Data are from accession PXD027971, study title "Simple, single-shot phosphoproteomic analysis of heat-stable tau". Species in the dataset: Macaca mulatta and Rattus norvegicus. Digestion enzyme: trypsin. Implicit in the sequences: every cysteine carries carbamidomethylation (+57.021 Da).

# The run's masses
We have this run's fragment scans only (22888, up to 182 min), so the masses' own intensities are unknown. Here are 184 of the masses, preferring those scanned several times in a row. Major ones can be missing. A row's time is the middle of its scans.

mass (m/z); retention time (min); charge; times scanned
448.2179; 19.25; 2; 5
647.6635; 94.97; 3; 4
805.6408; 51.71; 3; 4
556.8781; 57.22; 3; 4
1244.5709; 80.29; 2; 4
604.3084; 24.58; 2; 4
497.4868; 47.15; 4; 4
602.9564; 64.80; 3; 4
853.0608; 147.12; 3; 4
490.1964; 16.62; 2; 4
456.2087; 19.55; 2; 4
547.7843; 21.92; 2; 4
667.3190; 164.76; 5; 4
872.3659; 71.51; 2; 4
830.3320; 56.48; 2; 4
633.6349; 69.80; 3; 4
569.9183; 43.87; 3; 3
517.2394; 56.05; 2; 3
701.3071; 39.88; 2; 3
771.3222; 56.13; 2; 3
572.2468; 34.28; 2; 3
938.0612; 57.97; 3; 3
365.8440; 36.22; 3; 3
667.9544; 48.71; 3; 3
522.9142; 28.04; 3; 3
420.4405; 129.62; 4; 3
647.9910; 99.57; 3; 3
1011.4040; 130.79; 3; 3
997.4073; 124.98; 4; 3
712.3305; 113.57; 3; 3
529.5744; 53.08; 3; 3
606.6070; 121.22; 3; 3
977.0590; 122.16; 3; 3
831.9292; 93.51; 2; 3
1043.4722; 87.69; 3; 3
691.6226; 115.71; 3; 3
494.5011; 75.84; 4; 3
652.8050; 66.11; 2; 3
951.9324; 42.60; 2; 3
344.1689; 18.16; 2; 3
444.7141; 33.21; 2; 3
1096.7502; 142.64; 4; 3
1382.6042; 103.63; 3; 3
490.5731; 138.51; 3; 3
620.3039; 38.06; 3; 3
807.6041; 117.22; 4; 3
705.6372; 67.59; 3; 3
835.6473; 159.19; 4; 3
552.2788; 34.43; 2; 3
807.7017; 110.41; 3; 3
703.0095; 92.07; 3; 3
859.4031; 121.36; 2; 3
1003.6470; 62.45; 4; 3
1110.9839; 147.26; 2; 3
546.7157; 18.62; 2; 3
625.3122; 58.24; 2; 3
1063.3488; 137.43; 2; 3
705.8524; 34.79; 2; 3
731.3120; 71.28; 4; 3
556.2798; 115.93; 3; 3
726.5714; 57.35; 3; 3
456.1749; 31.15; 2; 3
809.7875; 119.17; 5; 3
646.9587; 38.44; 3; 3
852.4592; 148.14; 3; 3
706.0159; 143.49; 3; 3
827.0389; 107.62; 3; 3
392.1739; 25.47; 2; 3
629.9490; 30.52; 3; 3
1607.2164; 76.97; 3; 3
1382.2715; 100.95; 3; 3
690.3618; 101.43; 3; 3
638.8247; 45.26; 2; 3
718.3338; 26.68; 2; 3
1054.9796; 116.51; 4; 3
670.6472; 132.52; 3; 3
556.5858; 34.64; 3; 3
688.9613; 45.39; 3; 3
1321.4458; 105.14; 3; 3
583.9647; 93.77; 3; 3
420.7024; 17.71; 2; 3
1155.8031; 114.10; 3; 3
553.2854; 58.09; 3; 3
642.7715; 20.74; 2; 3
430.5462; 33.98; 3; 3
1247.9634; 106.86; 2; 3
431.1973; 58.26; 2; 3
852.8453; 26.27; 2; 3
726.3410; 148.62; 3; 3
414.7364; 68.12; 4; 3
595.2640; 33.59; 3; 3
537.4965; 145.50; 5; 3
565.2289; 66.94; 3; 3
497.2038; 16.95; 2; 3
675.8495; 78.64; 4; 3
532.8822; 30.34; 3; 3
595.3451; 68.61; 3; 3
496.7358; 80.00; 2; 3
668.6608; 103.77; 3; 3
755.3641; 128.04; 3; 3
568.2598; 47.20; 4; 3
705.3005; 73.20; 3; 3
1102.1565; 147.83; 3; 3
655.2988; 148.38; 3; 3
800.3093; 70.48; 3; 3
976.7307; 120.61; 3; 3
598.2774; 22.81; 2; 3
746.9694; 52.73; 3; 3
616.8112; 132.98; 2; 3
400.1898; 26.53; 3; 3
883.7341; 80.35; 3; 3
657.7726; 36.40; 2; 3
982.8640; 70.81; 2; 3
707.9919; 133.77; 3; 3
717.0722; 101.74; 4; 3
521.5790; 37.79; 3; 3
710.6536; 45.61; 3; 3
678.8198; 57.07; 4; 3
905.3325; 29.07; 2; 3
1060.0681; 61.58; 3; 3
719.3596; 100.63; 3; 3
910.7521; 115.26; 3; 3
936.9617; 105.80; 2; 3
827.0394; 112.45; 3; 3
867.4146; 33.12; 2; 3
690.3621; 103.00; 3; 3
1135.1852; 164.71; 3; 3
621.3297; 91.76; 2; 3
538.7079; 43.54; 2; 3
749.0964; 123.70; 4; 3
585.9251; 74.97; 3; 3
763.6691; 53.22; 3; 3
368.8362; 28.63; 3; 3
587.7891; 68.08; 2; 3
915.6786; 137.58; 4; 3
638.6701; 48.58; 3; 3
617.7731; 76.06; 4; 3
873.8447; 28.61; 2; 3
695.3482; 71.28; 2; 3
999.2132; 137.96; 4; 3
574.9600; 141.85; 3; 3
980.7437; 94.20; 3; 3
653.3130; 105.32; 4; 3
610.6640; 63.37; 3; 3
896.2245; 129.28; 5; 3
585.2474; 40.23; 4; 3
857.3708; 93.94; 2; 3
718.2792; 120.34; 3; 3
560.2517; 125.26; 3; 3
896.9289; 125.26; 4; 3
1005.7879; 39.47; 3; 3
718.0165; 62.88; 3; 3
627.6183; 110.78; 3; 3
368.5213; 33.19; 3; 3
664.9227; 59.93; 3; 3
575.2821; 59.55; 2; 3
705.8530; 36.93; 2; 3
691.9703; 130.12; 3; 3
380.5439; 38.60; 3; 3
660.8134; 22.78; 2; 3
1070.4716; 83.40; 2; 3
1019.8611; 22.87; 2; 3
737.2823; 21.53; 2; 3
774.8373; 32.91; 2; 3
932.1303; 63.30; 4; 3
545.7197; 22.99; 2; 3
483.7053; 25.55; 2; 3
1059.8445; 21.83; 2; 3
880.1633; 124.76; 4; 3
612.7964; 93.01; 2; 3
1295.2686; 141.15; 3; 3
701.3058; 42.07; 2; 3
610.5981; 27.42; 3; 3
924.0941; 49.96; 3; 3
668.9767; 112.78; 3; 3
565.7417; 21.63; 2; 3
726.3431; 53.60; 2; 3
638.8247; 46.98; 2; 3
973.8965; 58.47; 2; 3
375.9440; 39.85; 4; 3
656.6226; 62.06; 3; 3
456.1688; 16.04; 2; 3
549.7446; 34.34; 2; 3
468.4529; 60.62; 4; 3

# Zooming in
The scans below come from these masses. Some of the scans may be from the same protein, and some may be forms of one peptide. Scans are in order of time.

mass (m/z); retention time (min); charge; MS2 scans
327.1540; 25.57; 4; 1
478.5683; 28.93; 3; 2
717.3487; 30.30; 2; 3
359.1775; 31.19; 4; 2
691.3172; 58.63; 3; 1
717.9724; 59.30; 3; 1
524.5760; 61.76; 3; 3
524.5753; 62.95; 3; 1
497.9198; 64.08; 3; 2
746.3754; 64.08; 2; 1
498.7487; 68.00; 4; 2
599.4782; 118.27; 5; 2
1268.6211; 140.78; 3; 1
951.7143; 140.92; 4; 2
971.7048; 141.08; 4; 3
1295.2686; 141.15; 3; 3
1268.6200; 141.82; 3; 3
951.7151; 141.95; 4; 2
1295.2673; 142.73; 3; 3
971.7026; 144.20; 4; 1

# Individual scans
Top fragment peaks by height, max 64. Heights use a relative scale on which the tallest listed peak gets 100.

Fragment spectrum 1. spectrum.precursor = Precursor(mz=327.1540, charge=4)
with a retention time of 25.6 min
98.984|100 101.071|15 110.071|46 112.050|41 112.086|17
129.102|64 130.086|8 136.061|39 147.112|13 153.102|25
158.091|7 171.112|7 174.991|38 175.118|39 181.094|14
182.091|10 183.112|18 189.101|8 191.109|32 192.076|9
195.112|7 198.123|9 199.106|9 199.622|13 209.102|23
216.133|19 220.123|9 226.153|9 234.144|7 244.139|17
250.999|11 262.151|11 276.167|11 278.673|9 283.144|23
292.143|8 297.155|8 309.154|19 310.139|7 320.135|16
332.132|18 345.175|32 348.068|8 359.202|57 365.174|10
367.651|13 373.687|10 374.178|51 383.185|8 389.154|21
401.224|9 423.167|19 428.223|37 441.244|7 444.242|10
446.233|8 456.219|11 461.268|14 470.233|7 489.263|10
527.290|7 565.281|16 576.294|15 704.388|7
Peptide: KSEVQAHS[Phospho]PSR
Conf.: confident, 99%
Peak assignments: {"y1 +R": 175.118, "y2 +S": 262.151, "y3 +P": 359.202, "y5^2+ +HS[Phospho]": 332.132, "y6^2+ +A": 367.651, "b2 +KS": 216.133, "b3 +E": 345.175, "b4 +V": 444.242, "y1-NH3": 158.091, "y2-H2O": 244.139, "y4-H3PO4": 428.223, "y5-H3PO4": 565.281, "y5-H3PO4^2+": 283.144, "y7-NH3^2+": 423.167, "b2-H2O": 198.123, "b2-NH3": 199.106, "immonium Q": 101.071, "immonium H": 110.071, "immonium R-NH3": 112.086}

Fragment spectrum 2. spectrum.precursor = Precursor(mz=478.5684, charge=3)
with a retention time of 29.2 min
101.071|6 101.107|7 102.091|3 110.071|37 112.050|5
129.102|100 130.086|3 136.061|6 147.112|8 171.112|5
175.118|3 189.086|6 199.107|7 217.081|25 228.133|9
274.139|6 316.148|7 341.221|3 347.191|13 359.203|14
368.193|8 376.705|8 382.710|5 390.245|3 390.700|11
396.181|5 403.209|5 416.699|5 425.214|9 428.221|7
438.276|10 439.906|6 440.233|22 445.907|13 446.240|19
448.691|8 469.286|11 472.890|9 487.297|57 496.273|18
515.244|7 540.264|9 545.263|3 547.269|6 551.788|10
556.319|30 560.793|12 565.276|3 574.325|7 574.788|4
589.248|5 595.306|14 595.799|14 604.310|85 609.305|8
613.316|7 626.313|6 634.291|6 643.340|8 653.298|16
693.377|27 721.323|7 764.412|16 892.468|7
Against scan 1, this peptide measures about 128.10 Da heavier. Shifted by that mass, divided by the ion's charge: that scan's y2 to 390.245 (y3 here), y3 to 487.297 (y4 here), y5^2+ to 396.181 (y6^2+ here).
Peptide: KSEVQAHS[Phospho]PSRK
Conf.: confident, 99%
Peak assignments: {"y1 +K": 147.112, "y3 +SR": 390.245, "y4 +P": 487.297, "y6^2+ +HS[Phospho]": 396.181, "y9^2+ +VQA": 545.263, "y11^2+ +SE": 653.298, "b6": 643.340, "b7^2+ +H": 390.700, "y1-H2O": 129.102, "y1-NH3": 130.086, "y4-H2O": 469.286, "y5-H3PO4": 556.319, "y6-H3PO4": 693.377, "y6-H3PO4^2+": 347.191, "y7-H3PO4": 764.412, "y7-H3PO4^2+": 382.710, "y8-H3PO4": 892.468, "y9-H3PO4^2+": 496.273, "y10-H3PO4^2+": 560.793, "y11-H3PO4^2+": 604.310, "b2-NH3": 199.107, "b6-NH3": 626.313, "b8-H3PO4^2+": 425.214, "b11-H3PO4^2+": 595.306, "a1": 101.107, "prec-H3PO4^3+": 445.907, "prec-NH3^3+": 472.890, "internal-SE-CO": 189.086, "internal-SE": 217.081, "internal-VQ": 228.133, "internal-SEV": 316.148, "immonium Q": 101.071, "immonium H": 110.071, "prec-H3PO4^3+ iso1": 446.240}

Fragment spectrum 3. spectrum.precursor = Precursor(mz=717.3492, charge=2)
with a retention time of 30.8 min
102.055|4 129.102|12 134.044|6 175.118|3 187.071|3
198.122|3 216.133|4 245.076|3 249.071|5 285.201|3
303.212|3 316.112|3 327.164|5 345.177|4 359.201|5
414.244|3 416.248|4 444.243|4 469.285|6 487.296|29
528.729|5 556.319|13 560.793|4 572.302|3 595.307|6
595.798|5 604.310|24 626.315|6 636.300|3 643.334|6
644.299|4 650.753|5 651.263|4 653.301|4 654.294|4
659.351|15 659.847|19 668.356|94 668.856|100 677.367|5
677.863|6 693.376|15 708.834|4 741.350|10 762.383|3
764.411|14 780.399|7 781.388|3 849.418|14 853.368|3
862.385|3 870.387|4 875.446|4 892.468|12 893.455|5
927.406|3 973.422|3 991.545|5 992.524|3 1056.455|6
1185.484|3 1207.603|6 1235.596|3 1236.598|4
Same neutral mass as scan 2, in a different charge state, but 2 min later. Shared peaks include scan 2's b6, y4 and y11^2+.
Peptide: KSEVQAHS[Phospho]PSRK
Conf.: confident, 98%
Peak assignments: {"y2 +RK": 303.212, "y4 +PS": 487.296, "y5 +S[Phospho]": 654.294, "y7 +AH": 862.385, "y11^2+": 653.301, "b2 +KS": 216.133, "b3 +E": 345.177, "b4 +V": 444.243, "b5 +Q": 572.302, "b6 +A": 643.334, "b7 +H": 780.399, "b11^2+": 644.299, "y1-H2O": 129.102, "y4-H2O": 469.285, "y5-H3PO4": 556.319, "y6-H3PO4": 693.376, "y7-H3PO4": 764.411, "y8-H3PO4": 892.468, "y8-NH3": 973.422, "y9-H3PO4": 991.545, "y10-H3PO4^2+": 560.793, "y11-H3PO4": 1207.603, "y11-H3PO4^2+": 604.310, "b2-H2O": 198.122, "b3-H2O": 327.164, "b6-NH3": 626.315, "b7-H2O": 762.383, "b8-H3PO4": 849.418, "b11-H3PO4^2+": 595.307, "a4": 416.248, "prec-H3PO4^2+": 668.356, "prec-NH3^2+": 708.834, "immonium E": 102.055, "prec-H3PO4^2+ iso1": 668.856}
Probable second peptide in the scan: KREPDDEGEEDD (2+), giving y1 134.044, y2 249.071, b2 285.201, b3 414.244, b6 741.350, b7 870.387, b9 1056.455

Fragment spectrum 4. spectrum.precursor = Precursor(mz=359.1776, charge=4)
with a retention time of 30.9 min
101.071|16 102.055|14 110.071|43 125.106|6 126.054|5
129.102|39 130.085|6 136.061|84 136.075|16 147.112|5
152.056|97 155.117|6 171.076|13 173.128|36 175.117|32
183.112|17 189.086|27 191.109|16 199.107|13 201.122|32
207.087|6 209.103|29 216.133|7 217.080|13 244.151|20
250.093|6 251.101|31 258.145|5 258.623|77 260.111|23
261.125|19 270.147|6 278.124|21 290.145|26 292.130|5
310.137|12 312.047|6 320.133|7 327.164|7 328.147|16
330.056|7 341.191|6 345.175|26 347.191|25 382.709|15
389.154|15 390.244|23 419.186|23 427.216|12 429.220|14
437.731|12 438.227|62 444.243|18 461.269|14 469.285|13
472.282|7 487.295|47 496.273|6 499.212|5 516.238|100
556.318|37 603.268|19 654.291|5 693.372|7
The same neutral mass as scan 2, at another charge, but 2 min later. Recurring here: scan 2's y1, y3 and y4.
Peptide: KSEVQAHS[Phospho]PSRK
Conf.: confident, 99%
Peak assignments: {"y1 +K": 147.112, "y3 +SR": 390.244, "y4 +P": 487.295, "y4^2+": 244.151, "y5 +S[Phospho]": 654.291, "b2 +KS": 216.133, "b3 +E": 345.175, "b4 +V": 444.243, "y1-H2O": 129.102, "y1-NH3": 130.085, "y4-H2O": 469.285, "y5-H3PO4": 556.318, "y6-H3PO4": 693.372, "y6-H3PO4^2+": 347.191, "y7-H3PO4^2+": 382.709, "y9-H3PO4^2+": 496.273, "b2-NH3": 199.107, "b3-H2O": 327.164, "b3-NH3": 328.147, "b4-NH3": 427.216, "internal-PSR": 341.191, "immonium Q": 101.071, "immonium E": 102.055, "immonium H": 110.071}

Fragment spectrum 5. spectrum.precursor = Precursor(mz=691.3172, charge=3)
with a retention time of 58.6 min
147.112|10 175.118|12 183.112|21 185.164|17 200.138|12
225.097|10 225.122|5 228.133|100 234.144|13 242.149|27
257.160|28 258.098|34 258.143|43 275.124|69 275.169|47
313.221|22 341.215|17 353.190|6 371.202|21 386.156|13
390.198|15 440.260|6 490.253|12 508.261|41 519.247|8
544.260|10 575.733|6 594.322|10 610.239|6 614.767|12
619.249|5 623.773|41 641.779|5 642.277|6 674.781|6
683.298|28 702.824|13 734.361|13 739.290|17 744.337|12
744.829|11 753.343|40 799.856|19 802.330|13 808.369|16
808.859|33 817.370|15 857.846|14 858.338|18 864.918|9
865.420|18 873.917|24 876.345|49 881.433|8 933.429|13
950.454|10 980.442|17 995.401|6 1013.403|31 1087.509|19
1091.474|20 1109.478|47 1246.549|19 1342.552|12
Peptide: AGVIQTSTEHS[Phospho]FSKEDQK
Conf.: confident, 98%
Peak assignments: {"y1 +K": 147.112, "y2 +Q": 275.169, "y3 +D": 390.198, "y6 +SKE": 734.361, "y7 +F": 881.433, "y13^2+": 802.330, "b3 +AGV": 228.133, "b4 +I": 341.215, "y2-H2O": 257.160, "y2-NH3": 258.143, "y8-H3PO4": 950.454, "y9-H3PO4": 1087.509, "y9-H3PO4^2+": 544.260, "y12-H3PO4^2+": 702.824, "y13-H3PO4^2+": 753.343, "y14-H3PO4^2+": 817.370, "y14-NH3^2+": 857.846, "y15-H3PO4^2+": 873.917, "a3": 200.138, "a4": 313.221}
Probable second peptide in the scan: HHEDEIDHHSK (2+), giving y2 234.144, b2 275.124, y3 371.202, y4 508.261, b7 876.345, y8 980.442, b8 1013.403, y9 1109.478

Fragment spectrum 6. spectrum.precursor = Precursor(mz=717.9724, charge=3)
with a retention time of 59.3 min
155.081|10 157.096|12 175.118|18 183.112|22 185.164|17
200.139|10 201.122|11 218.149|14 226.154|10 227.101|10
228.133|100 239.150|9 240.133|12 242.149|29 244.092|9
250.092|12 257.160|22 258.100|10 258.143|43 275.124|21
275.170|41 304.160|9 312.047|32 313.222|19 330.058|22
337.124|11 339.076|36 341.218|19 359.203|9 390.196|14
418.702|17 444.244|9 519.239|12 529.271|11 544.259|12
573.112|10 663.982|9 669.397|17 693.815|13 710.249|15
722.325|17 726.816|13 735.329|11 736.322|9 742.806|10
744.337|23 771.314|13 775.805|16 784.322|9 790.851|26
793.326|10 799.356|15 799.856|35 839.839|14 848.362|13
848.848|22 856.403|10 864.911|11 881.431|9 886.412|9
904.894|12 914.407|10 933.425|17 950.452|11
Relative to scan 5, this peptide measures about 79.97 Da heavier. Recurring here: that scan's b3, b4, y2, y3 and y7.
Peptide: AGVIQTS[Phospho]TEHS[Phospho]FSKEDQK
Conf.: tentative, 60%
Also possible: AGVIQTST[Phospho]EHS[Phospho]FSKEDQK (doubtful, 30%)
The site of the modification is ambiguous.
Peak assignments (top candidate): {"y2 +QK": 275.170, "y3 +D": 390.196, "y4 +E": 519.239, "y7 +FSK": 881.431, "b3 +AGV": 228.133, "b4 +I": 341.218, "y2-H2O": 257.160, "y2-NH3": 258.143, "y8-H3PO4": 950.452, "y9-H3PO4^2+": 544.259, "y12-H3PO4^2+": 742.806, "y13-H3PO4^2+": 793.326, "a3": 200.139, "a4": 313.222}

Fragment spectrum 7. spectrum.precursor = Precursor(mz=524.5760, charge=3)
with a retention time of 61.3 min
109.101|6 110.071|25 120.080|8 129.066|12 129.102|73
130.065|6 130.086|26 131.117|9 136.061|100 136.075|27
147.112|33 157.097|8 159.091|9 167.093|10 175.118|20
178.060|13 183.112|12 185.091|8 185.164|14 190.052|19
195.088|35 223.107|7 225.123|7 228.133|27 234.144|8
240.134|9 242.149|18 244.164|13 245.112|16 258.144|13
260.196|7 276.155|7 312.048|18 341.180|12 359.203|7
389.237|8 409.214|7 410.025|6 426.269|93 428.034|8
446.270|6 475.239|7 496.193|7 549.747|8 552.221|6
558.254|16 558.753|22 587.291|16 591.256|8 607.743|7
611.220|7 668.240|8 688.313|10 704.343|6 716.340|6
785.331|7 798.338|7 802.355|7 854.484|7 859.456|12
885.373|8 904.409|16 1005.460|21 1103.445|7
Relative to scan 5, the neutral mass is about 500.22 Da lighter. The peaks in common include that scan's b3 and y1. Moved by the same mass, divided by the ion's charge: scan 5's y6 to 234.144 (y2 here), y13^2+ to 552.221 (y9^2+ here).
Peptide: AGVIQTSTEHS[Phospho]FSK
Conf.: leaning, 80%
Also possible: AGVIQTS[Phospho]TEHSFSK (doubtful, 10%)
The site of the modification is ambiguous.
Peak assignments (top candidate): {"y1 +K": 147.112, "y2 +S": 234.144, "y9^2+": 552.221, "b2 +AG": 129.066, "b3 +V": 228.133, "y1-H2O": 129.102, "y1-NH3": 130.086, "y5-H3PO4": 587.291, "y5-NH3": 668.240, "y8-H3PO4": 904.409, "y9-H3PO4": 1005.460, "y10-NH3^2+": 607.743, "immonium H": 110.071, "immonium F": 120.080}

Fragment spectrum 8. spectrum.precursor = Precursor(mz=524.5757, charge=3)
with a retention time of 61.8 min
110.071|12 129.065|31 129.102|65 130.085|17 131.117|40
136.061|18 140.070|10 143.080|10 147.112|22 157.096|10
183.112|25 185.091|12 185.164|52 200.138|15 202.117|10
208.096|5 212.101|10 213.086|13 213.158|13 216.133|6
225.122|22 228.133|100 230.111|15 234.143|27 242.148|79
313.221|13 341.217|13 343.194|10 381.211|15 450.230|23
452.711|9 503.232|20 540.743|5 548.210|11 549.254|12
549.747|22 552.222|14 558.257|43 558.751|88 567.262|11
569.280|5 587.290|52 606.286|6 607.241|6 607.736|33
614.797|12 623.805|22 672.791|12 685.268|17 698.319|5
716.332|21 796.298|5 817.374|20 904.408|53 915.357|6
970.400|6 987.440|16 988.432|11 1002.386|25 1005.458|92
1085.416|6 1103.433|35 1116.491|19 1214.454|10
Compared with scan 5, this peptide measures about 500.22 Da lighter. Shared peaks include scan 5's b3, b4 and y1. Moved by the same mass, divided by the ion's charge: scan 5's y6 to 234.143 (y2 here), y7 to 381.211 (y3 here), y13^2+ to 552.222 (y9^2+ here).
Peptide: AGVIQTSTEHS[Phospho]FSK
Conf.: confident, 98%
Peak assignments: {"y1 +K": 147.112, "y2 +S": 234.143, "y3 +F": 381.211, "y4 +S[Phospho]": 548.210, "y5 +H": 685.268, "y7 +TE": 915.357, "y8 +S": 1002.386, "y9 +T": 1103.433, "y9^2+": 552.222, "y11^2+ +IQ": 672.791, "b2 +AG": 129.065, "b3 +V": 228.133, "b4 +I": 341.217, "y1-H2O": 129.102, "y1-NH3": 130.085, "y2-H2O": 216.133, "y4-H3PO4": 450.230, "y5-H3PO4": 587.290, "y6-H3PO4": 716.332, "y6-H2O": 796.298, "y7-H3PO4": 817.374, "y8-H3PO4": 904.408, "y8-H3PO4^2+": 452.711, "y9-H3PO4": 1005.458, "y9-H2O": 1085.416, "y9-H3PO4^2+": 503.232, "y10-NH3": 1214.454, "y10-H3PO4^2+": 567.262, "y10-H2O^2+": 607.241, "y10-NH3^2+": 607.736, "y11-H3PO4^2+": 623.805, "a3": 200.138, "a4": 313.221, "internal-GV": 157.096, "internal-VI-CO": 185.164, "internal-QT-CO": 202.117, "internal-QT-H2O": 212.101, "internal-VI": 213.158, "internal-QT": 230.111, "internal-IQ": 242.148, "internal-IQT": 343.194, "immonium H": 110.071}

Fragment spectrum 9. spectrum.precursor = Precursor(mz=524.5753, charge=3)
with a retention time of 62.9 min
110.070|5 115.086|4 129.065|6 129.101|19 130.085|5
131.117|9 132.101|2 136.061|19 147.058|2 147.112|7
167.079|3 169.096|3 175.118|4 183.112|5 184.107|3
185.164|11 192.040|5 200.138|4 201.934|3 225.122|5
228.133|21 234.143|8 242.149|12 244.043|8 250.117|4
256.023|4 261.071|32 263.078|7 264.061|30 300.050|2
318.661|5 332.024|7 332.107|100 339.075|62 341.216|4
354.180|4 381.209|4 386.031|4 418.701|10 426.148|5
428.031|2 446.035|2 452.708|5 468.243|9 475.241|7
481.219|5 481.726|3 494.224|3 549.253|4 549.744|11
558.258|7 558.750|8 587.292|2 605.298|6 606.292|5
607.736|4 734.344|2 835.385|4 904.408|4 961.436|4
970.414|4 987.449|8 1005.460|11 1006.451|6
Same precursor as scan 8. A modification may sit on another residue here, which would move the fragments between the two sites. The peaks in common include scan 8's b2, b3, b4, y1, y2 and y3.
Peptide: AGVIQTS[Phospho]TEHSFSK
Conf.: fairly confident, 95%
Peak assignments: {"y1 +K": 147.112, "y2 +S": 234.143, "y3 +F": 381.209, "y4 +S": 468.243, "y5 +H": 605.298, "y6 +E": 734.344, "y7 +T": 835.385, "b2 +AG": 129.065, "b3 +V": 228.133, "b4 +I": 341.216, "y1-H2O": 129.101, "y1-NH3": 130.085, "y5-H2O": 587.292, "y8-H3PO4": 904.408, "y8-H3PO4^2+": 452.708, "y9-H3PO4": 1005.460, "y10-NH3^2+": 607.736, "a3": 200.138, "immonium H": 110.070}

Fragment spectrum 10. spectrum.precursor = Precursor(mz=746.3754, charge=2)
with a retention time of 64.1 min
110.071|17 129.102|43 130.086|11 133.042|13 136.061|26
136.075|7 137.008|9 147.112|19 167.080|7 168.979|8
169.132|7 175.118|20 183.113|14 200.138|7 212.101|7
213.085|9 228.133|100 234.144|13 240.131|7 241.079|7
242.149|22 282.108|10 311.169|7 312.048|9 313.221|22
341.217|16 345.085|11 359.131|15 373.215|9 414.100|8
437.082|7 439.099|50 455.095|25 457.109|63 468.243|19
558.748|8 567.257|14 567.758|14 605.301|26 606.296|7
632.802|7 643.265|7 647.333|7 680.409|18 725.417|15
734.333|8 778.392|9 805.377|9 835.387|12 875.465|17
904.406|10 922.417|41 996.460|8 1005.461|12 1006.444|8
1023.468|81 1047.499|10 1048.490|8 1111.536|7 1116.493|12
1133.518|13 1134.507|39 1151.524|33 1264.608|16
Relative to scan 9, the neutral mass is about 79.97 Da lighter. Recurring here: scan 9's b3, b4, y1, y2, y4, y5, y6 and y7.
Peptide: AGVIQTSTEHSFSK
Conf.: confident, 99%
Peak assignments: {"y1 +K": 147.112, "y2 +S": 234.144, "y4 +SF": 468.243, "y5 +H": 605.301, "y6 +E": 734.333, "y7 +T": 835.387, "y8 +S": 922.417, "y9 +T": 1023.468, "y10 +Q": 1151.524, "y11 +I": 1264.608, "y11^2+": 632.802, "b3 +AGV": 228.133, "b4 +I": 341.217, "b11": 1111.536, "y1-H2O": 129.102, "y1-NH3": 130.086, "y8-H2O": 904.406, "y9-H2O": 1005.461, "y9-NH3": 1006.444, "y10-H2O": 1133.518, "y10-NH3": 1134.507, "y10-H2O^2+": 567.257, "y10-NH3^2+": 567.758, "a3": 200.138, "a4": 313.221, "internal-IQ": 242.149, "immonium H": 110.071}

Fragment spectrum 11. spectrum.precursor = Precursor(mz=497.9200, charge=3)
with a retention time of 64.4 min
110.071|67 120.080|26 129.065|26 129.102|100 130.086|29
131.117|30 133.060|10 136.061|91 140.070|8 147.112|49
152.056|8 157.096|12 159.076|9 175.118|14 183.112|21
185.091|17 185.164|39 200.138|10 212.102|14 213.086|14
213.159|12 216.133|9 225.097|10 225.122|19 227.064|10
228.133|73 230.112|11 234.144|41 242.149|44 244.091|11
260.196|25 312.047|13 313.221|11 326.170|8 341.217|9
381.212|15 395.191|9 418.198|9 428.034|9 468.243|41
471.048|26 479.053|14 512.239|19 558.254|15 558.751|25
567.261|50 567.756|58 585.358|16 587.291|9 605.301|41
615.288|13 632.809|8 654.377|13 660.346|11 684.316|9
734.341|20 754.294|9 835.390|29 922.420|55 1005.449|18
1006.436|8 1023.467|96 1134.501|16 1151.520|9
Same neutral mass as scan 10, at another charge and at about the same time. The peaks in common include scan 10's y4, y5, y6, y7, y8, y9, y10 and y11^2+.
Peptide: AGVIQTSTEHSFSK
Conf.: confident, 99%
Peak assignments: {"y1 +K": 147.112, "y2 +S": 234.144, "y3 +F": 381.212, "y4 +S": 468.243, "y5 +H": 605.301, "y6 +E": 734.341, "y7 +T": 835.390, "y7^2+": 418.198, "y8 +S": 922.420, "y9 +T": 1023.467, "y9^2+": 512.239, "y10 +Q": 1151.520, "y11^2+ +I": 632.809, "b2 +AG": 129.065, "b3 +V": 228.133, "b4 +I": 341.217, "y1-H2O": 129.102, "y1-NH3": 130.086, "y2-H2O": 216.133, "y5-H2O": 587.291, "y9-H2O": 1005.449, "y9-NH3": 1006.436, "y10-NH3": 1134.501, "y10-H2O^2+": 567.261, "y10-NH3^2+": 567.756, "a3": 200.138, "a4": 313.221, "internal-GV": 157.096, "internal-VI-CO": 185.164, "internal-QT-H2O": 212.102, "internal-VI": 213.159, "internal-HS": 225.097, "internal-QT": 230.112, "internal-IQ": 242.149, "immonium H": 110.071, "immonium F": 120.080}

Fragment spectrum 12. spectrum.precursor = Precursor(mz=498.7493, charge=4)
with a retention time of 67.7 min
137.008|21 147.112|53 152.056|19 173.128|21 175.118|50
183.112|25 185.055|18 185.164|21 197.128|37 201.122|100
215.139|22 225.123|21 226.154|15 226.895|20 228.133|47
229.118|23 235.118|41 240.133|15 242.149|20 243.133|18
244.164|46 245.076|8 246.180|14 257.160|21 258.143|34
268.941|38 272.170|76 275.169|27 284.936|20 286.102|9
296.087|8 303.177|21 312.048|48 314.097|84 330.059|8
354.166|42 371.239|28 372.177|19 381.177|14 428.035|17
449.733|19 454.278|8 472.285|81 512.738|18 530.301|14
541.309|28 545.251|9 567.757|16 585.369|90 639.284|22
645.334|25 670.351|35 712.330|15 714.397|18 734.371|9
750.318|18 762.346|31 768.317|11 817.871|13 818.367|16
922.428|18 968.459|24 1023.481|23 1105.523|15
Relative to scan 5, the neutral mass is about 79.96 Da lighter. Shared peaks include that scan's b3, y1, y2 and y6. Shifted by that mass, divided by the ion's charge: that scan's y13^2+ to 762.346.
Peptide: AGVIQTSTEHSFSKEDQK
Conf.: fairly confident, 90%
Peak assignments: {"y1 +K": 147.112, "y2 +Q": 275.169, "y6": 734.371, "y8 +SF": 968.459, "y9 +H": 1105.523, "y13^2+": 762.346, "b3 +AGV": 228.133, "y2-H2O": 257.160, "y2-NH3": 258.143, "y14-NH3^2+": 817.871, "y14-NH3^2+ iso1": 818.367}

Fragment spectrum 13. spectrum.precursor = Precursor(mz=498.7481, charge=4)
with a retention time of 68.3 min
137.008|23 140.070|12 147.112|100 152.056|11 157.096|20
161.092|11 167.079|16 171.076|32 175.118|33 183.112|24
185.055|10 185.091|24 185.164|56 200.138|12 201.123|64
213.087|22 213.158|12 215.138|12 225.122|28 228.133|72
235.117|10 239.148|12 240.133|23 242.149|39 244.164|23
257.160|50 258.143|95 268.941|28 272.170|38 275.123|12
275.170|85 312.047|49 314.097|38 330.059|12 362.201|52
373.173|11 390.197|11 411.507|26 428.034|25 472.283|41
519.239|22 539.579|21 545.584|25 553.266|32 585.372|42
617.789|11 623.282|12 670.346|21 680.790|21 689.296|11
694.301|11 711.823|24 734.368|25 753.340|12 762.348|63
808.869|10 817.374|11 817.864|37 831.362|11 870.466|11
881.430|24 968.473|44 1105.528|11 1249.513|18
Same precursor as scan 12. The peaks in common include that scan's b3, y1, y2, y6, y8, y9 and y13^2+.
Peptide: AGVIQTSTEHSFSKEDQK
Conf.: confident, 99%
Peak assignments: {"y1 +K": 147.112, "y2 +Q": 275.170, "y3 +D": 390.197, "y4 +E": 519.239, "y6 +SK": 734.368, "y7 +F": 881.430, "y8 +S": 968.473, "y9 +H": 1105.528, "y9^2+": 553.266, "y10^2+ +E": 617.789, "y12^2+ +ST": 711.823, "y13^2+ +T": 762.348, "b3 +AGV": 228.133, "y2-H2O": 257.160, "y2-NH3": 258.143, "y3-NH3": 373.173, "y13-H2O^2+": 753.340, "y14-H2O^2+": 817.374, "y14-NH3^2+": 817.864, "a3": 200.138}

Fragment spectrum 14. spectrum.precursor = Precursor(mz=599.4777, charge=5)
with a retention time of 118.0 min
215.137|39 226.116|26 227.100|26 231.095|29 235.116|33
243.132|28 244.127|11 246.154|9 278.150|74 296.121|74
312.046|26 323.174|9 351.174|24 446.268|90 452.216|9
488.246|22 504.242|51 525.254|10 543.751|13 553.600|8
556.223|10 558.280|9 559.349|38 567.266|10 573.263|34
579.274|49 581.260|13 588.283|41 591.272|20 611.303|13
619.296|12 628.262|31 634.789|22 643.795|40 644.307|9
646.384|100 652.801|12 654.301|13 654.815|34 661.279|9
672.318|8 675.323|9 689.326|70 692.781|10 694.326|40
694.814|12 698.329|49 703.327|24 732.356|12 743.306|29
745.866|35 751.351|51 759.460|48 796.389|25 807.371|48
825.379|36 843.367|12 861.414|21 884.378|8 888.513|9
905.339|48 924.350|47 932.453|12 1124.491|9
Peptide: KDEGKAPHWTSASLTEAAAHPHS[Phospho]PEMK
Conf.: confident, 98%
Peak assignments: {"y2 +MK": 278.150, "y4 +PE": 504.242, "y11^2+": 628.262, "y12^2+ +E": 692.781, "y13^2+ +T": 743.306, "y15^2+ +SL": 843.367, "b2 +KD": 244.127, "b5 +EGK": 558.280, "b9^2+": 525.254, "b11^2+ +TS": 619.296, "b12^2+ +A": 654.815, "b13^2+ +S": 698.329, "y5-H3PO4": 573.263, "y7-H3PO4": 807.371, "y10-H3PO4^2+": 543.751, "y11-H3PO4^2+": 579.274, "y12-H3PO4^2+": 643.795, "b2-H2O": 226.116, "b2-NH3": 227.100, "b6-H2O": 611.303, "b10-NH3^2+": 567.266, "b13-H2O^2+": 689.326, "b14-H2O^2+": 745.866, "b15-H2O^2+": 796.389, "internal-LT": 215.137, "internal-TE": 231.095, "internal-PH": 235.116, "internal-AAAH": 351.174}

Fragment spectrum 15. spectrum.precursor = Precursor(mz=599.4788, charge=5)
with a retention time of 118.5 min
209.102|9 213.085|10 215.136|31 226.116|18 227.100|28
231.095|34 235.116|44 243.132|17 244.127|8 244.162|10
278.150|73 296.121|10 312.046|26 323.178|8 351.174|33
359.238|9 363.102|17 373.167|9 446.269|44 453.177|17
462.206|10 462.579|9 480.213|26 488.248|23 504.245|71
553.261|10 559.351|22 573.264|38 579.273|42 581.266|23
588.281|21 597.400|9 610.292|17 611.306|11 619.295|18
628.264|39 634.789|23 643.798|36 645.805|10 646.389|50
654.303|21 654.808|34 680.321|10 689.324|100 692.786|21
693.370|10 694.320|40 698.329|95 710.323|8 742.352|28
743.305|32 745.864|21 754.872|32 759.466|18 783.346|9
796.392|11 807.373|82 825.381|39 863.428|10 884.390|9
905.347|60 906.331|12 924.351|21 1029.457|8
The same precursor as scan 14. Shared peaks include that scan's b11^2+, b12^2+, b13^2+, y2, y4, y11^2+, y12^2+ and y13^2+.
Peptide: KDEGKAPHWTSASLTEAAAHPHS[Phospho]PEMK
Conf.: confident, 99%
Peak assignments: {"y2 +MK": 278.150, "y4 +PE": 504.245, "y7 +PHS[Phospho]": 905.347, "y7^2+": 453.177, "y11^2+": 628.264, "y12^2+ +E": 692.786, "y13^2+ +T": 743.305, "b2 +KD": 244.127, "b3 +E": 373.167, "b8": 863.428, "b11^2+ +WTS": 619.295, "b12^2+ +A": 654.808, "b13^2+ +S": 698.329, "b14^2+ +L": 754.872, "y5-H3PO4": 573.264, "y6-H3PO4": 710.323, "y7-H3PO4": 807.373, "y11-H3PO4^2+": 579.273, "y12-H3PO4^2+": 643.798, "y13-H3PO4^2+": 694.320, "b2-H2O": 226.116, "b2-NH3": 227.100, "b6-H2O": 611.306, "b11-H2O^2+": 610.292, "b12-H2O^2+": 645.805, "b13-H2O^2+": 689.324, "b14-H2O^2+": 745.864, "b15-H2O^2+": 796.392, "internal-AH": 209.102, "internal-TE-H2O": 213.085, "internal-LT": 215.136, "internal-TE": 231.095, "internal-PH": 235.116, "internal-AAAH": 351.174}

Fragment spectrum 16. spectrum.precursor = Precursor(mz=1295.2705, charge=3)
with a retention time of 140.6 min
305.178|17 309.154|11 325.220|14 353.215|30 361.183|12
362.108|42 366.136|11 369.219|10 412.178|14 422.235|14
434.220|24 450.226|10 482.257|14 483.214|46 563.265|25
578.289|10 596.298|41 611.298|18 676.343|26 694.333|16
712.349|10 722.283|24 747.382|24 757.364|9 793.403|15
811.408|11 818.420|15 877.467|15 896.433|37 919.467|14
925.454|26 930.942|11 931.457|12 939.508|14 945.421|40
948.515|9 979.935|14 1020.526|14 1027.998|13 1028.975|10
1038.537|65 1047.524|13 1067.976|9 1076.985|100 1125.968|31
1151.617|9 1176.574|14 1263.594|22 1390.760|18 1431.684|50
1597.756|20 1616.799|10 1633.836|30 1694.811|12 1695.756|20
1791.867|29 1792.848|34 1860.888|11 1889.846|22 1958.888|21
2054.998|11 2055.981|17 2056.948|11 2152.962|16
Peptide: DQPAALPLAAEETVNLPPS[Phospho]PPPS[Phospho]PASEQTAALEEASK
Conf.: confident, 99%
Peak assignments: {"y3 +ASK": 305.178, "y4 +E": 434.220, "y5 +E": 563.265, "y6 +L": 676.343, "y7 +A": 747.382, "y8 +A": 818.420, "y9 +T": 919.467, "y10 +Q": 1047.524, "y11 +E": 1176.574, "y12 +S": 1263.594, "y14 +PA": 1431.684, "y16 +PS[Phospho]": 1695.756, "y18 +PP": 1889.846, "y18^2+": 945.421, "y21^2+ +PPS[Phospho]": 1125.968, "b4": 412.178, "b5 +A": 483.214, "b6 +L": 596.298, "b9 +PLA": 877.467, "b10 +A": 948.515, "b16": 1633.836, "y16-H3PO4": 1597.756, "y17-H3PO4": 1694.811, "y18-H3PO4": 1791.867, "y18-H3PO4^2+": 896.433, "y19-H3PO4": 1958.888, "y19-H3PO4^2+": 979.935, "y21-H3PO4": 2152.962, "y21-H3PO4^2+": 1076.985, "b6-H2O": 578.289, "b16-NH3": 1616.799, "internal-PAAL": 353.215, "internal-PPS[Phospho]": 362.108, "internal-NLPP": 422.235, "internal-PLAAE": 482.257, "internal-PLAAEE": 611.298}

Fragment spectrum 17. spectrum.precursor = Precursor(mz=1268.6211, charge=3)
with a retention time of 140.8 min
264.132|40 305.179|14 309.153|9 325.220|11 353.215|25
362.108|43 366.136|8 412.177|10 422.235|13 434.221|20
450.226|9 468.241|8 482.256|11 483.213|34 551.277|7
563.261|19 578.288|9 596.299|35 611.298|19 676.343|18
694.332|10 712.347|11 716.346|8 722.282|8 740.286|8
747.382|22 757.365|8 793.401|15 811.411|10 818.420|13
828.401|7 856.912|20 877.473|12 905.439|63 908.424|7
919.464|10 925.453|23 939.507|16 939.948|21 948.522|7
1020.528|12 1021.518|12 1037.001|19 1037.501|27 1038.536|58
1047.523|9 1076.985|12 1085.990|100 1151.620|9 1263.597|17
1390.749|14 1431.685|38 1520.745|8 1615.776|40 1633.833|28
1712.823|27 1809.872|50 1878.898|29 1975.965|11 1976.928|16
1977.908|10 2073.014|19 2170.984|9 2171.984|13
Relative to scan 16, this peptide measures about 79.95 Da lighter. Shared peaks include that scan's y5, y6, y7, y8, y9, y10, y12 and y14. Shifted by that mass, divided by the ion's charge: that scan's y16 to 1615.776, y18 to 1809.872, y18^2+ to 905.439, y21^2+ to 1085.990.
Peptide: DQPAALPLAAEETVNLPPS[Phospho]PPPSPASEQTAALEEASK
Conf.: fairly confident, 90%
Peak assignments: {"y3 +ASK": 305.179, "y4 +E": 434.221, "y5 +E": 563.261, "y6 +L": 676.343, "y7 +A": 747.382, "y8 +A": 818.420, "y9 +T": 919.464, "y10 +Q": 1047.523, "y12 +SE": 1263.597, "y14 +PA": 1431.685, "y14^2+": 716.346, "y16 +PS": 1615.776, "y17 +P": 1712.823, "y17^2+": 856.912, "y18 +P": 1809.872, "y18^2+": 905.439, "y21 +PPS[Phospho]": 2170.984, "y21^2+": 1085.990, "b4": 412.177, "b5 +A": 483.213, "b6 +L": 596.299, "b9 +PLA": 877.473, "b15": 1520.745, "b16 +L": 1633.833, "y19-H3PO4": 1878.898, "y19-H3PO4^2+": 939.948, "y20-H3PO4": 1975.965, "y21-H3PO4": 2073.014, "y21-H3PO4^2+": 1037.001, "y21-H2O^2+": 1076.985, "b6-H2O": 578.288, "b19-H2O": 1976.928, "b19-NH3": 1977.908, "b21-NH3": 2171.984, "internal-PAAL": 353.215, "internal-PPS[Phospho]": 362.108, "internal-NLPP": 422.235, "internal-PLAAE": 482.256, "internal-PLAAEE": 611.298, "y21-H3PO4^2+ iso1": 1037.501}

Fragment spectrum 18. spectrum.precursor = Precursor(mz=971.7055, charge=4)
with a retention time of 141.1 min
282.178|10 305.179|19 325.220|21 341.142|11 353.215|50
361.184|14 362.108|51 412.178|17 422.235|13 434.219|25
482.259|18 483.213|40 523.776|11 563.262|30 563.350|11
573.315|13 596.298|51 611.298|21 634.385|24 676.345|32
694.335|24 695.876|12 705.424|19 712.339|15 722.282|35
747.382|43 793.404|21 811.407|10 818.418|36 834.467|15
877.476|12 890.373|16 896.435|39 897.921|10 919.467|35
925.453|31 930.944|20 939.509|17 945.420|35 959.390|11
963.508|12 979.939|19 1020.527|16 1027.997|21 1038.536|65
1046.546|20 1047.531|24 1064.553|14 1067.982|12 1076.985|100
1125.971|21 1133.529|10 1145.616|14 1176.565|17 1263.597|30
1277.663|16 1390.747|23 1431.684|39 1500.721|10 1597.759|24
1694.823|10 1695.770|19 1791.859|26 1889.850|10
The same neutral mass as scan 16, in a different charge state and at about the same time. Recurring here: scan 16's y9, y10, y11, y12, y14, y18, y18^2+ and y21^2+.
Peptide: DQPAALPLAAEETVNLPPS[Phospho]PPPS[Phospho]PASEQTAALEEASK
Conf.: confident, 99%
Peak assignments: {"y3 +ASK": 305.179, "y4 +E": 434.219, "y5 +E": 563.262, "y6 +L": 676.345, "y7 +A": 747.382, "y8 +A": 818.418, "y9 +T": 919.467, "y10 +Q": 1047.531, "y11 +E": 1176.565, "y12 +S": 1263.597, "y14 +PA": 1431.684, "y18": 1889.850, "y18^2+": 945.420, "y21^2+ +PPS[Phospho]": 1125.971, "b3 +DQP": 341.142, "b4 +A": 412.178, "b5 +A": 483.213, "b6 +L": 596.298, "b9 +PLA": 877.476, "y16-H3PO4": 1597.759, "y17-H3PO4": 1694.823, "y18-H3PO4": 1791.859, "y18-H3PO4^2+": 896.435, "y19-H3PO4^2+": 979.939, "y21-H3PO4^2+": 1076.985, "y22-H3PO4^2+": 1133.529, "internal-ALP": 282.178, "internal-PAAL": 353.215, "internal-PPS[Phospho]": 362.108, "internal-NLPP": 422.235, "internal-PLAAE": 482.259, "internal-PAALPL": 563.350, "internal-PLAAEE": 611.298}

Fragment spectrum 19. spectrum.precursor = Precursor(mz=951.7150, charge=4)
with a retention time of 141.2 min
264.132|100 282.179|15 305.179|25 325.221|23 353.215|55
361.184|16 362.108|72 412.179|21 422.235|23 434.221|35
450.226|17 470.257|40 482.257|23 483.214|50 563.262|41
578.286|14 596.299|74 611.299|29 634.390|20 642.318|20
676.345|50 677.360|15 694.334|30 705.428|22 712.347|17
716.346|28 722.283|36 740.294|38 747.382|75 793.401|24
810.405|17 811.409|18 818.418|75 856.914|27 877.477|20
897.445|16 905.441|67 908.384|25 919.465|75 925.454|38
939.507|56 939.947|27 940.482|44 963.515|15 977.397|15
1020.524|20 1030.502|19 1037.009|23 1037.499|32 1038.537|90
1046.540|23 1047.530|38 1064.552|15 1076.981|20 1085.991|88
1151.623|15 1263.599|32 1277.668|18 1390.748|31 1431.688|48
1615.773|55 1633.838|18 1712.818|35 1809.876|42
The same neutral mass as scan 17, at another charge and at about the same time. Shared peaks include that scan's y14, y14^2+, y16, y17, y17^2+, y18, y18^2+ and y21^2+.
Peptide: DQPAALPLAAEETVNLPPS[Phospho]PPPSPASEQTAALEEASK
Conf.: confident, 99%
Peak assignments: {"y3 +ASK": 305.179, "y4 +E": 434.221, "y5 +E": 563.262, "y6 +L": 676.345, "y7 +A": 747.382, "y8 +A": 818.418, "y9 +T": 919.465, "y10 +Q": 1047.530, "y12 +SE": 1263.599, "y14 +PA": 1431.688, "y14^2+": 716.346, "y16 +PS": 1615.773, "y17 +P": 1712.818, "y17^2+": 856.914, "y18 +P": 1809.876, "y18^2+": 905.441, "y21^2+ +PPS[Phospho]": 1085.991, "b4": 412.179, "b5 +A": 483.214, "b6 +L": 596.299, "b9 +PLA": 877.477, "b16": 1633.838, "y10-NH3": 1030.502, "y19-H3PO4^2+": 939.947, "y21-H3PO4^2+": 1037.009, "y21-H2O^2+": 1076.981, "b6-H2O": 578.286, "internal-ALP": 282.179, "internal-PAAL": 353.215, "internal-PPS[Phospho]": 362.108, "internal-NLPP": 422.235, "internal-PLAAE": 482.257, "internal-PLAAEE": 611.299}

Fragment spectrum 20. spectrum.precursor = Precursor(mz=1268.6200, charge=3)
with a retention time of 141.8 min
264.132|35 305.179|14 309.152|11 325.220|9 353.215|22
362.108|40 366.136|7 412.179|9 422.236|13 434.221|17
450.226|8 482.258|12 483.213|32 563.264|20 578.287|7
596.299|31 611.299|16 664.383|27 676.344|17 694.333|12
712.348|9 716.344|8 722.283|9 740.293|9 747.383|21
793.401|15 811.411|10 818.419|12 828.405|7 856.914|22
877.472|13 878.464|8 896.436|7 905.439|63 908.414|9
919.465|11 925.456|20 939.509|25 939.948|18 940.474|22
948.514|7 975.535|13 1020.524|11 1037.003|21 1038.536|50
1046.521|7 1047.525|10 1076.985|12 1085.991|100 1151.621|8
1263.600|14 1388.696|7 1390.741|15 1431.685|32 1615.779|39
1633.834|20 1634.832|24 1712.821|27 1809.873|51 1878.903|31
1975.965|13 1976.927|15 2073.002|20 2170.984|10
The same precursor as scan 17. Recurring here: scan 17's y14^2+, y16, y17, y17^2+, y18, y18^2+, y21 and y21^2+.
Peptide: DQPAALPLAAEETVNLPPS[Phospho]PPPSPASEQTAALEEASK
Conf.: confident, 99%
Peak assignments: {"y3 +ASK": 305.179, "y4 +E": 434.221, "y5 +E": 563.264, "y6 +L": 676.344, "y7 +A": 747.383, "y8 +A": 818.419, "y9 +T": 919.465, "y10 +Q": 1047.525, "y12 +SE": 1263.600, "y14 +PA": 1431.685, "y14^2+": 716.344, "y16 +PS": 1615.779, "y17 +P": 1712.821, "y17^2+": 856.914, "y18 +P": 1809.873, "y18^2+": 905.439, "y21 +PPS[Phospho]": 2170.984, "y21^2+": 1085.991, "b4": 412.179, "b5 +A": 483.213, "b6 +L": 596.299, "b9 +PLA": 877.472, "b10 +A": 948.514, "b16": 1633.834, "y18-H2O^2+": 896.436, "y19-H3PO4": 1878.903, "y19-H3PO4^2+": 939.948, "y21-H3PO4": 2073.002, "y21-H3PO4^2+": 1037.003, "y21-H2O^2+": 1076.985, "b6-H2O": 578.287, "b14-H2O": 1388.696, "b19-H2O": 1976.927, "internal-PAAL": 353.215, "internal-PPS[Phospho]": 362.108, "internal-NLPP": 422.236, "internal-PLAAE": 482.258, "internal-PLAAEE": 611.299, "b16 iso1": 1634.832}

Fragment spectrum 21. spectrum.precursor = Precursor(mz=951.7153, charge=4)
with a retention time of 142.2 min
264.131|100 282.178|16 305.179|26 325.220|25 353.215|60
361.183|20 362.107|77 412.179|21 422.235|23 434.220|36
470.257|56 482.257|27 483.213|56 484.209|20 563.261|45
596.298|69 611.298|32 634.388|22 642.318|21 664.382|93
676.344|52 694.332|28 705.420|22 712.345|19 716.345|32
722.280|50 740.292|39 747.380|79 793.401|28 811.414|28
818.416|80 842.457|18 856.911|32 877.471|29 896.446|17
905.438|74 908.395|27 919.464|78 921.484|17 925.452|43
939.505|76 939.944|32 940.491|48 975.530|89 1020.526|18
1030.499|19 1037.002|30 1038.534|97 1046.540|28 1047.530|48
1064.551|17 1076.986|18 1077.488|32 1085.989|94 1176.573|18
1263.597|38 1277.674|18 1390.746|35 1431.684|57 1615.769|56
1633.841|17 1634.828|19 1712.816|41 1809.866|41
The same precursor as scan 19. Recurring here: scan 19's y14, y14^2+, y16, y17, y17^2+, y18, y18^2+ and y21^2+.
Peptide: DQPAALPLAAEETVNLPPS[Phospho]PPPSPASEQTAALEEASK
Conf.: confident, 99%
Peak assignments: {"y3 +ASK": 305.179, "y4 +E": 434.220, "y5 +E": 563.261, "y6 +L": 676.344, "y7 +A": 747.380, "y8 +A": 818.416, "y9 +T": 919.464, "y10 +Q": 1047.530, "y11 +E": 1176.573, "y12 +S": 1263.597, "y14 +PA": 1431.684, "y14^2+": 716.345, "y16 +PS": 1615.769, "y17 +P": 1712.816, "y17^2+": 856.911, "y18 +P": 1809.866, "y18^2+": 905.438, "y21^2+ +PPS[Phospho]": 1085.989, "b4": 412.179, "b5 +A": 483.213, "b6 +L": 596.298, "b9 +PLA": 877.471, "b16": 1633.841, "y10-NH3": 1030.499, "y19-H3PO4^2+": 939.944, "y21-H3PO4^2+": 1037.002, "y21-H2O^2+": 1076.986, "internal-ALP": 282.178, "internal-PAAL": 353.215, "internal-PPS[Phospho]": 362.107, "internal-NLPP": 422.235, "internal-PLAAE": 482.257, "internal-PLAAEE": 611.298, "y21-H2O^2+ iso1": 1077.488}

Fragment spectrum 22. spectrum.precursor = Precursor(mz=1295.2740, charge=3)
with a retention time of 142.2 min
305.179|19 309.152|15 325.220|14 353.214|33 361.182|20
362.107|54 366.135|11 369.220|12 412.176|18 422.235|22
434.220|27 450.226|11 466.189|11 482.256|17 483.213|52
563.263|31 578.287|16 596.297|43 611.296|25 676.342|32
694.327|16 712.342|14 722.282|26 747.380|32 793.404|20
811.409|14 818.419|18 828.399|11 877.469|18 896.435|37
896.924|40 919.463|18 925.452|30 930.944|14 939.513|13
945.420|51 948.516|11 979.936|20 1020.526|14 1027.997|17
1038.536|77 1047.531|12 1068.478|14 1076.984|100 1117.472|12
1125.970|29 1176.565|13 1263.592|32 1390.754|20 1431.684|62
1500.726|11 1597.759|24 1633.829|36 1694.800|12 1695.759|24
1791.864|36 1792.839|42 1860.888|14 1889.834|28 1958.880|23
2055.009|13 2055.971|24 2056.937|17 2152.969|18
The same neutral mass as scan 18, at another charge. Recurring here: scan 18's y9, y10, y11, y12, y14, y18, y18^2+ and y21^2+.
Peptide: DQPAALPLAAEETVNLPPS[Phospho]PPPS[Phospho]PASEQTAALEEASK
Conf.: confident, 99%
Peak assignments: {"y3 +ASK": 305.179, "y4 +E": 434.220, "y5 +E": 563.263, "y6 +L": 676.342, "y7 +A": 747.380, "y8 +A": 818.419, "y9 +T": 919.463, "y10 +Q": 1047.531, "y11 +E": 1176.565, "y12 +S": 1263.592, "y14 +PA": 1431.684, "y18": 1889.834, "y18^2+": 945.420, "y21^2+ +PPS[Phospho]": 1125.970, "b4": 412.176, "b5 +A": 483.213, "b6 +L": 596.297, "b9 +PLA": 877.469, "b16": 1633.829, "y16-H3PO4": 1597.759, "y17-H3PO4": 1694.800, "y18-H3PO4": 1791.864, "y18-H3PO4^2+": 896.435, "y19-H3PO4^2+": 979.936, "y21-H3PO4": 2152.969, "y21-H3PO4^2+": 1076.984, "b5-NH3": 466.189, "b6-H2O": 578.287, "internal-PAAL": 353.214, "internal-PPS[Phospho]": 362.107, "internal-NLPP": 422.235, "internal-PLAAE": 482.256, "internal-PLAAEE": 611.296}

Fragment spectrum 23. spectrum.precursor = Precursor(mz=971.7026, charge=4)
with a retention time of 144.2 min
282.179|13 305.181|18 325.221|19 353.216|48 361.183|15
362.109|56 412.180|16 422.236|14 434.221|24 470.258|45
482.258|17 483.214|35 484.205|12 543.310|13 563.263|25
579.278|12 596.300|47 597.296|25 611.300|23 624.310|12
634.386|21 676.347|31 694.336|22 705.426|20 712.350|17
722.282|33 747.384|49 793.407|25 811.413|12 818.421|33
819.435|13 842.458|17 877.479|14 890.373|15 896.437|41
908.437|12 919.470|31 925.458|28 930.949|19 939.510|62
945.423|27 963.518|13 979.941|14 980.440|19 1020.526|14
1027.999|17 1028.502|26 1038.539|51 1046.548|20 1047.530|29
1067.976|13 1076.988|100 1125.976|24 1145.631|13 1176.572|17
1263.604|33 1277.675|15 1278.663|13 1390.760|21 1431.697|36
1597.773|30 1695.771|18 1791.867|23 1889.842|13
The same neutral mass as scan 16, at another charge, but 4 min later. The peaks in common include scan 16's y9, y10, y11, y12, y14, y18, y18^2+ and y21^2+.
Peptide: DQPAALPLAAEETVNLPPS[Phospho]PPPS[Phospho]PASEQTAALEEASK
Conf.: confident, 99%
Peak assignments: {"y3 +ASK": 305.181, "y4 +E": 434.221, "y5 +E": 563.263, "y6 +L": 676.347, "y7 +A": 747.384, "y8 +A": 818.421, "y9 +T": 919.470, "y10 +Q": 1047.530, "y11 +E": 1176.572, "y12 +S": 1263.604, "y14 +PA": 1431.697, "y18": 1889.842, "y18^2+": 945.423, "y21^2+ +PPS[Phospho]": 1125.976, "b4": 412.180, "b5 +A": 483.214, "b6 +L": 596.300, "b9 +PLA": 877.479, "y16-H3PO4": 1597.773, "y18-H3PO4": 1791.867, "y18-H3PO4^2+": 896.437, "y19-H3PO4^2+": 979.941, "y21-H3PO4^2+": 1076.988, "b6-NH3": 579.278, "internal-ALP": 282.179, "internal-PAAL": 353.216, "internal-PPS[Phospho]": 362.109, "internal-NLPP": 422.236, "internal-PLAAE": 482.258, "internal-PLAAEE": 611.300, "y19-H3PO4^2+ iso1": 980.440}

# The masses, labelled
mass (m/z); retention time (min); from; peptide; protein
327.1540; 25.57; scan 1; KSEVQAHS[Phospho]PSR; a variant or close relative of Map2
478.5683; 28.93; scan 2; KSEVQAHS[Phospho]PSRK; a variant or close relative of Map2
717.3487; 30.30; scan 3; KSEVQAHS[Phospho]PSRK; a variant or close relative of Map2
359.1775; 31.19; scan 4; KSEVQAHS[Phospho]PSRK; a variant or close relative of Map2
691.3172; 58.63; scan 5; AGVIQTSTEHS[Phospho]FSKEDQK; a variant or close relative of Map2
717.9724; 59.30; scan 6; AGVIQTS[Phospho]TEHS[Phospho]FSKEDQK (site uncertain); a variant or close relative of Map2
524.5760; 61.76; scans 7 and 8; AGVIQTSTEHS[Phospho]FSK; a variant or close relative of Map2
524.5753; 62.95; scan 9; AGVIQTS[Phospho]TEHSFSK; a variant or close relative of Map2
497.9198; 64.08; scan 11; AGVIQTSTEHSFSK; a variant or close relative of Map2
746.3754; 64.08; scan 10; AGVIQTSTEHSFSK; a variant or close relative of Map2
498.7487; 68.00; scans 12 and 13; AGVIQTSTEHSFSKEDQK; a variant or close relative of Map2
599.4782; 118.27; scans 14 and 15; KDEGKAPHWTSASLTEAAAHPHS[Phospho]PEMK; Map2
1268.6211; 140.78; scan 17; DQPAALPLAAEETVNLPPS[Phospho]PPPSPASEQTAALEEASK; a variant or close relative of Map2
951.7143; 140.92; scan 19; DQPAALPLAAEETVNLPPS[Phospho]PPPSPASEQTAALEEASK; a variant or close relative of Map2
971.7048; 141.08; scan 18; DQPAALPLAAEETVNLPPS[Phospho]PPPS[Phospho]PASEQTAALEEASK; a variant or close relative of Map2
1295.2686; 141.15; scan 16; DQPAALPLAAEETVNLPPS[Phospho]PPPS[Phospho]PASEQTAALEEASK; a variant or close relative of Map2
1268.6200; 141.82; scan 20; DQPAALPLAAEETVNLPPS[Phospho]PPPSPASEQTAALEEASK; a variant or close relative of Map2
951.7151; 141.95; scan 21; DQPAALPLAAEETVNLPPS[Phospho]PPPSPASEQTAALEEASK; a variant or close relative of Map2
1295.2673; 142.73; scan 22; DQPAALPLAAEETVNLPPS[Phospho]PPPS[Phospho]PASEQTAALEEASK; a variant or close relative of Map2
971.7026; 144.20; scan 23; DQPAALPLAAEETVNLPPS[Phospho]PPPS[Phospho]PASEQTAALEEASK; a variant or close relative of Map2

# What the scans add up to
- Scans 1, 2, 3, 4, 5, 6, 7, 8, 9, 10, 11, 12, 13, 14, 15, 16, 17, 18, 19, 20, 21, 22 and 23: 6 peptides of Microtubule-associated protein 2 (Map2, P15146, Rattus norvegicus) or of its close relatives.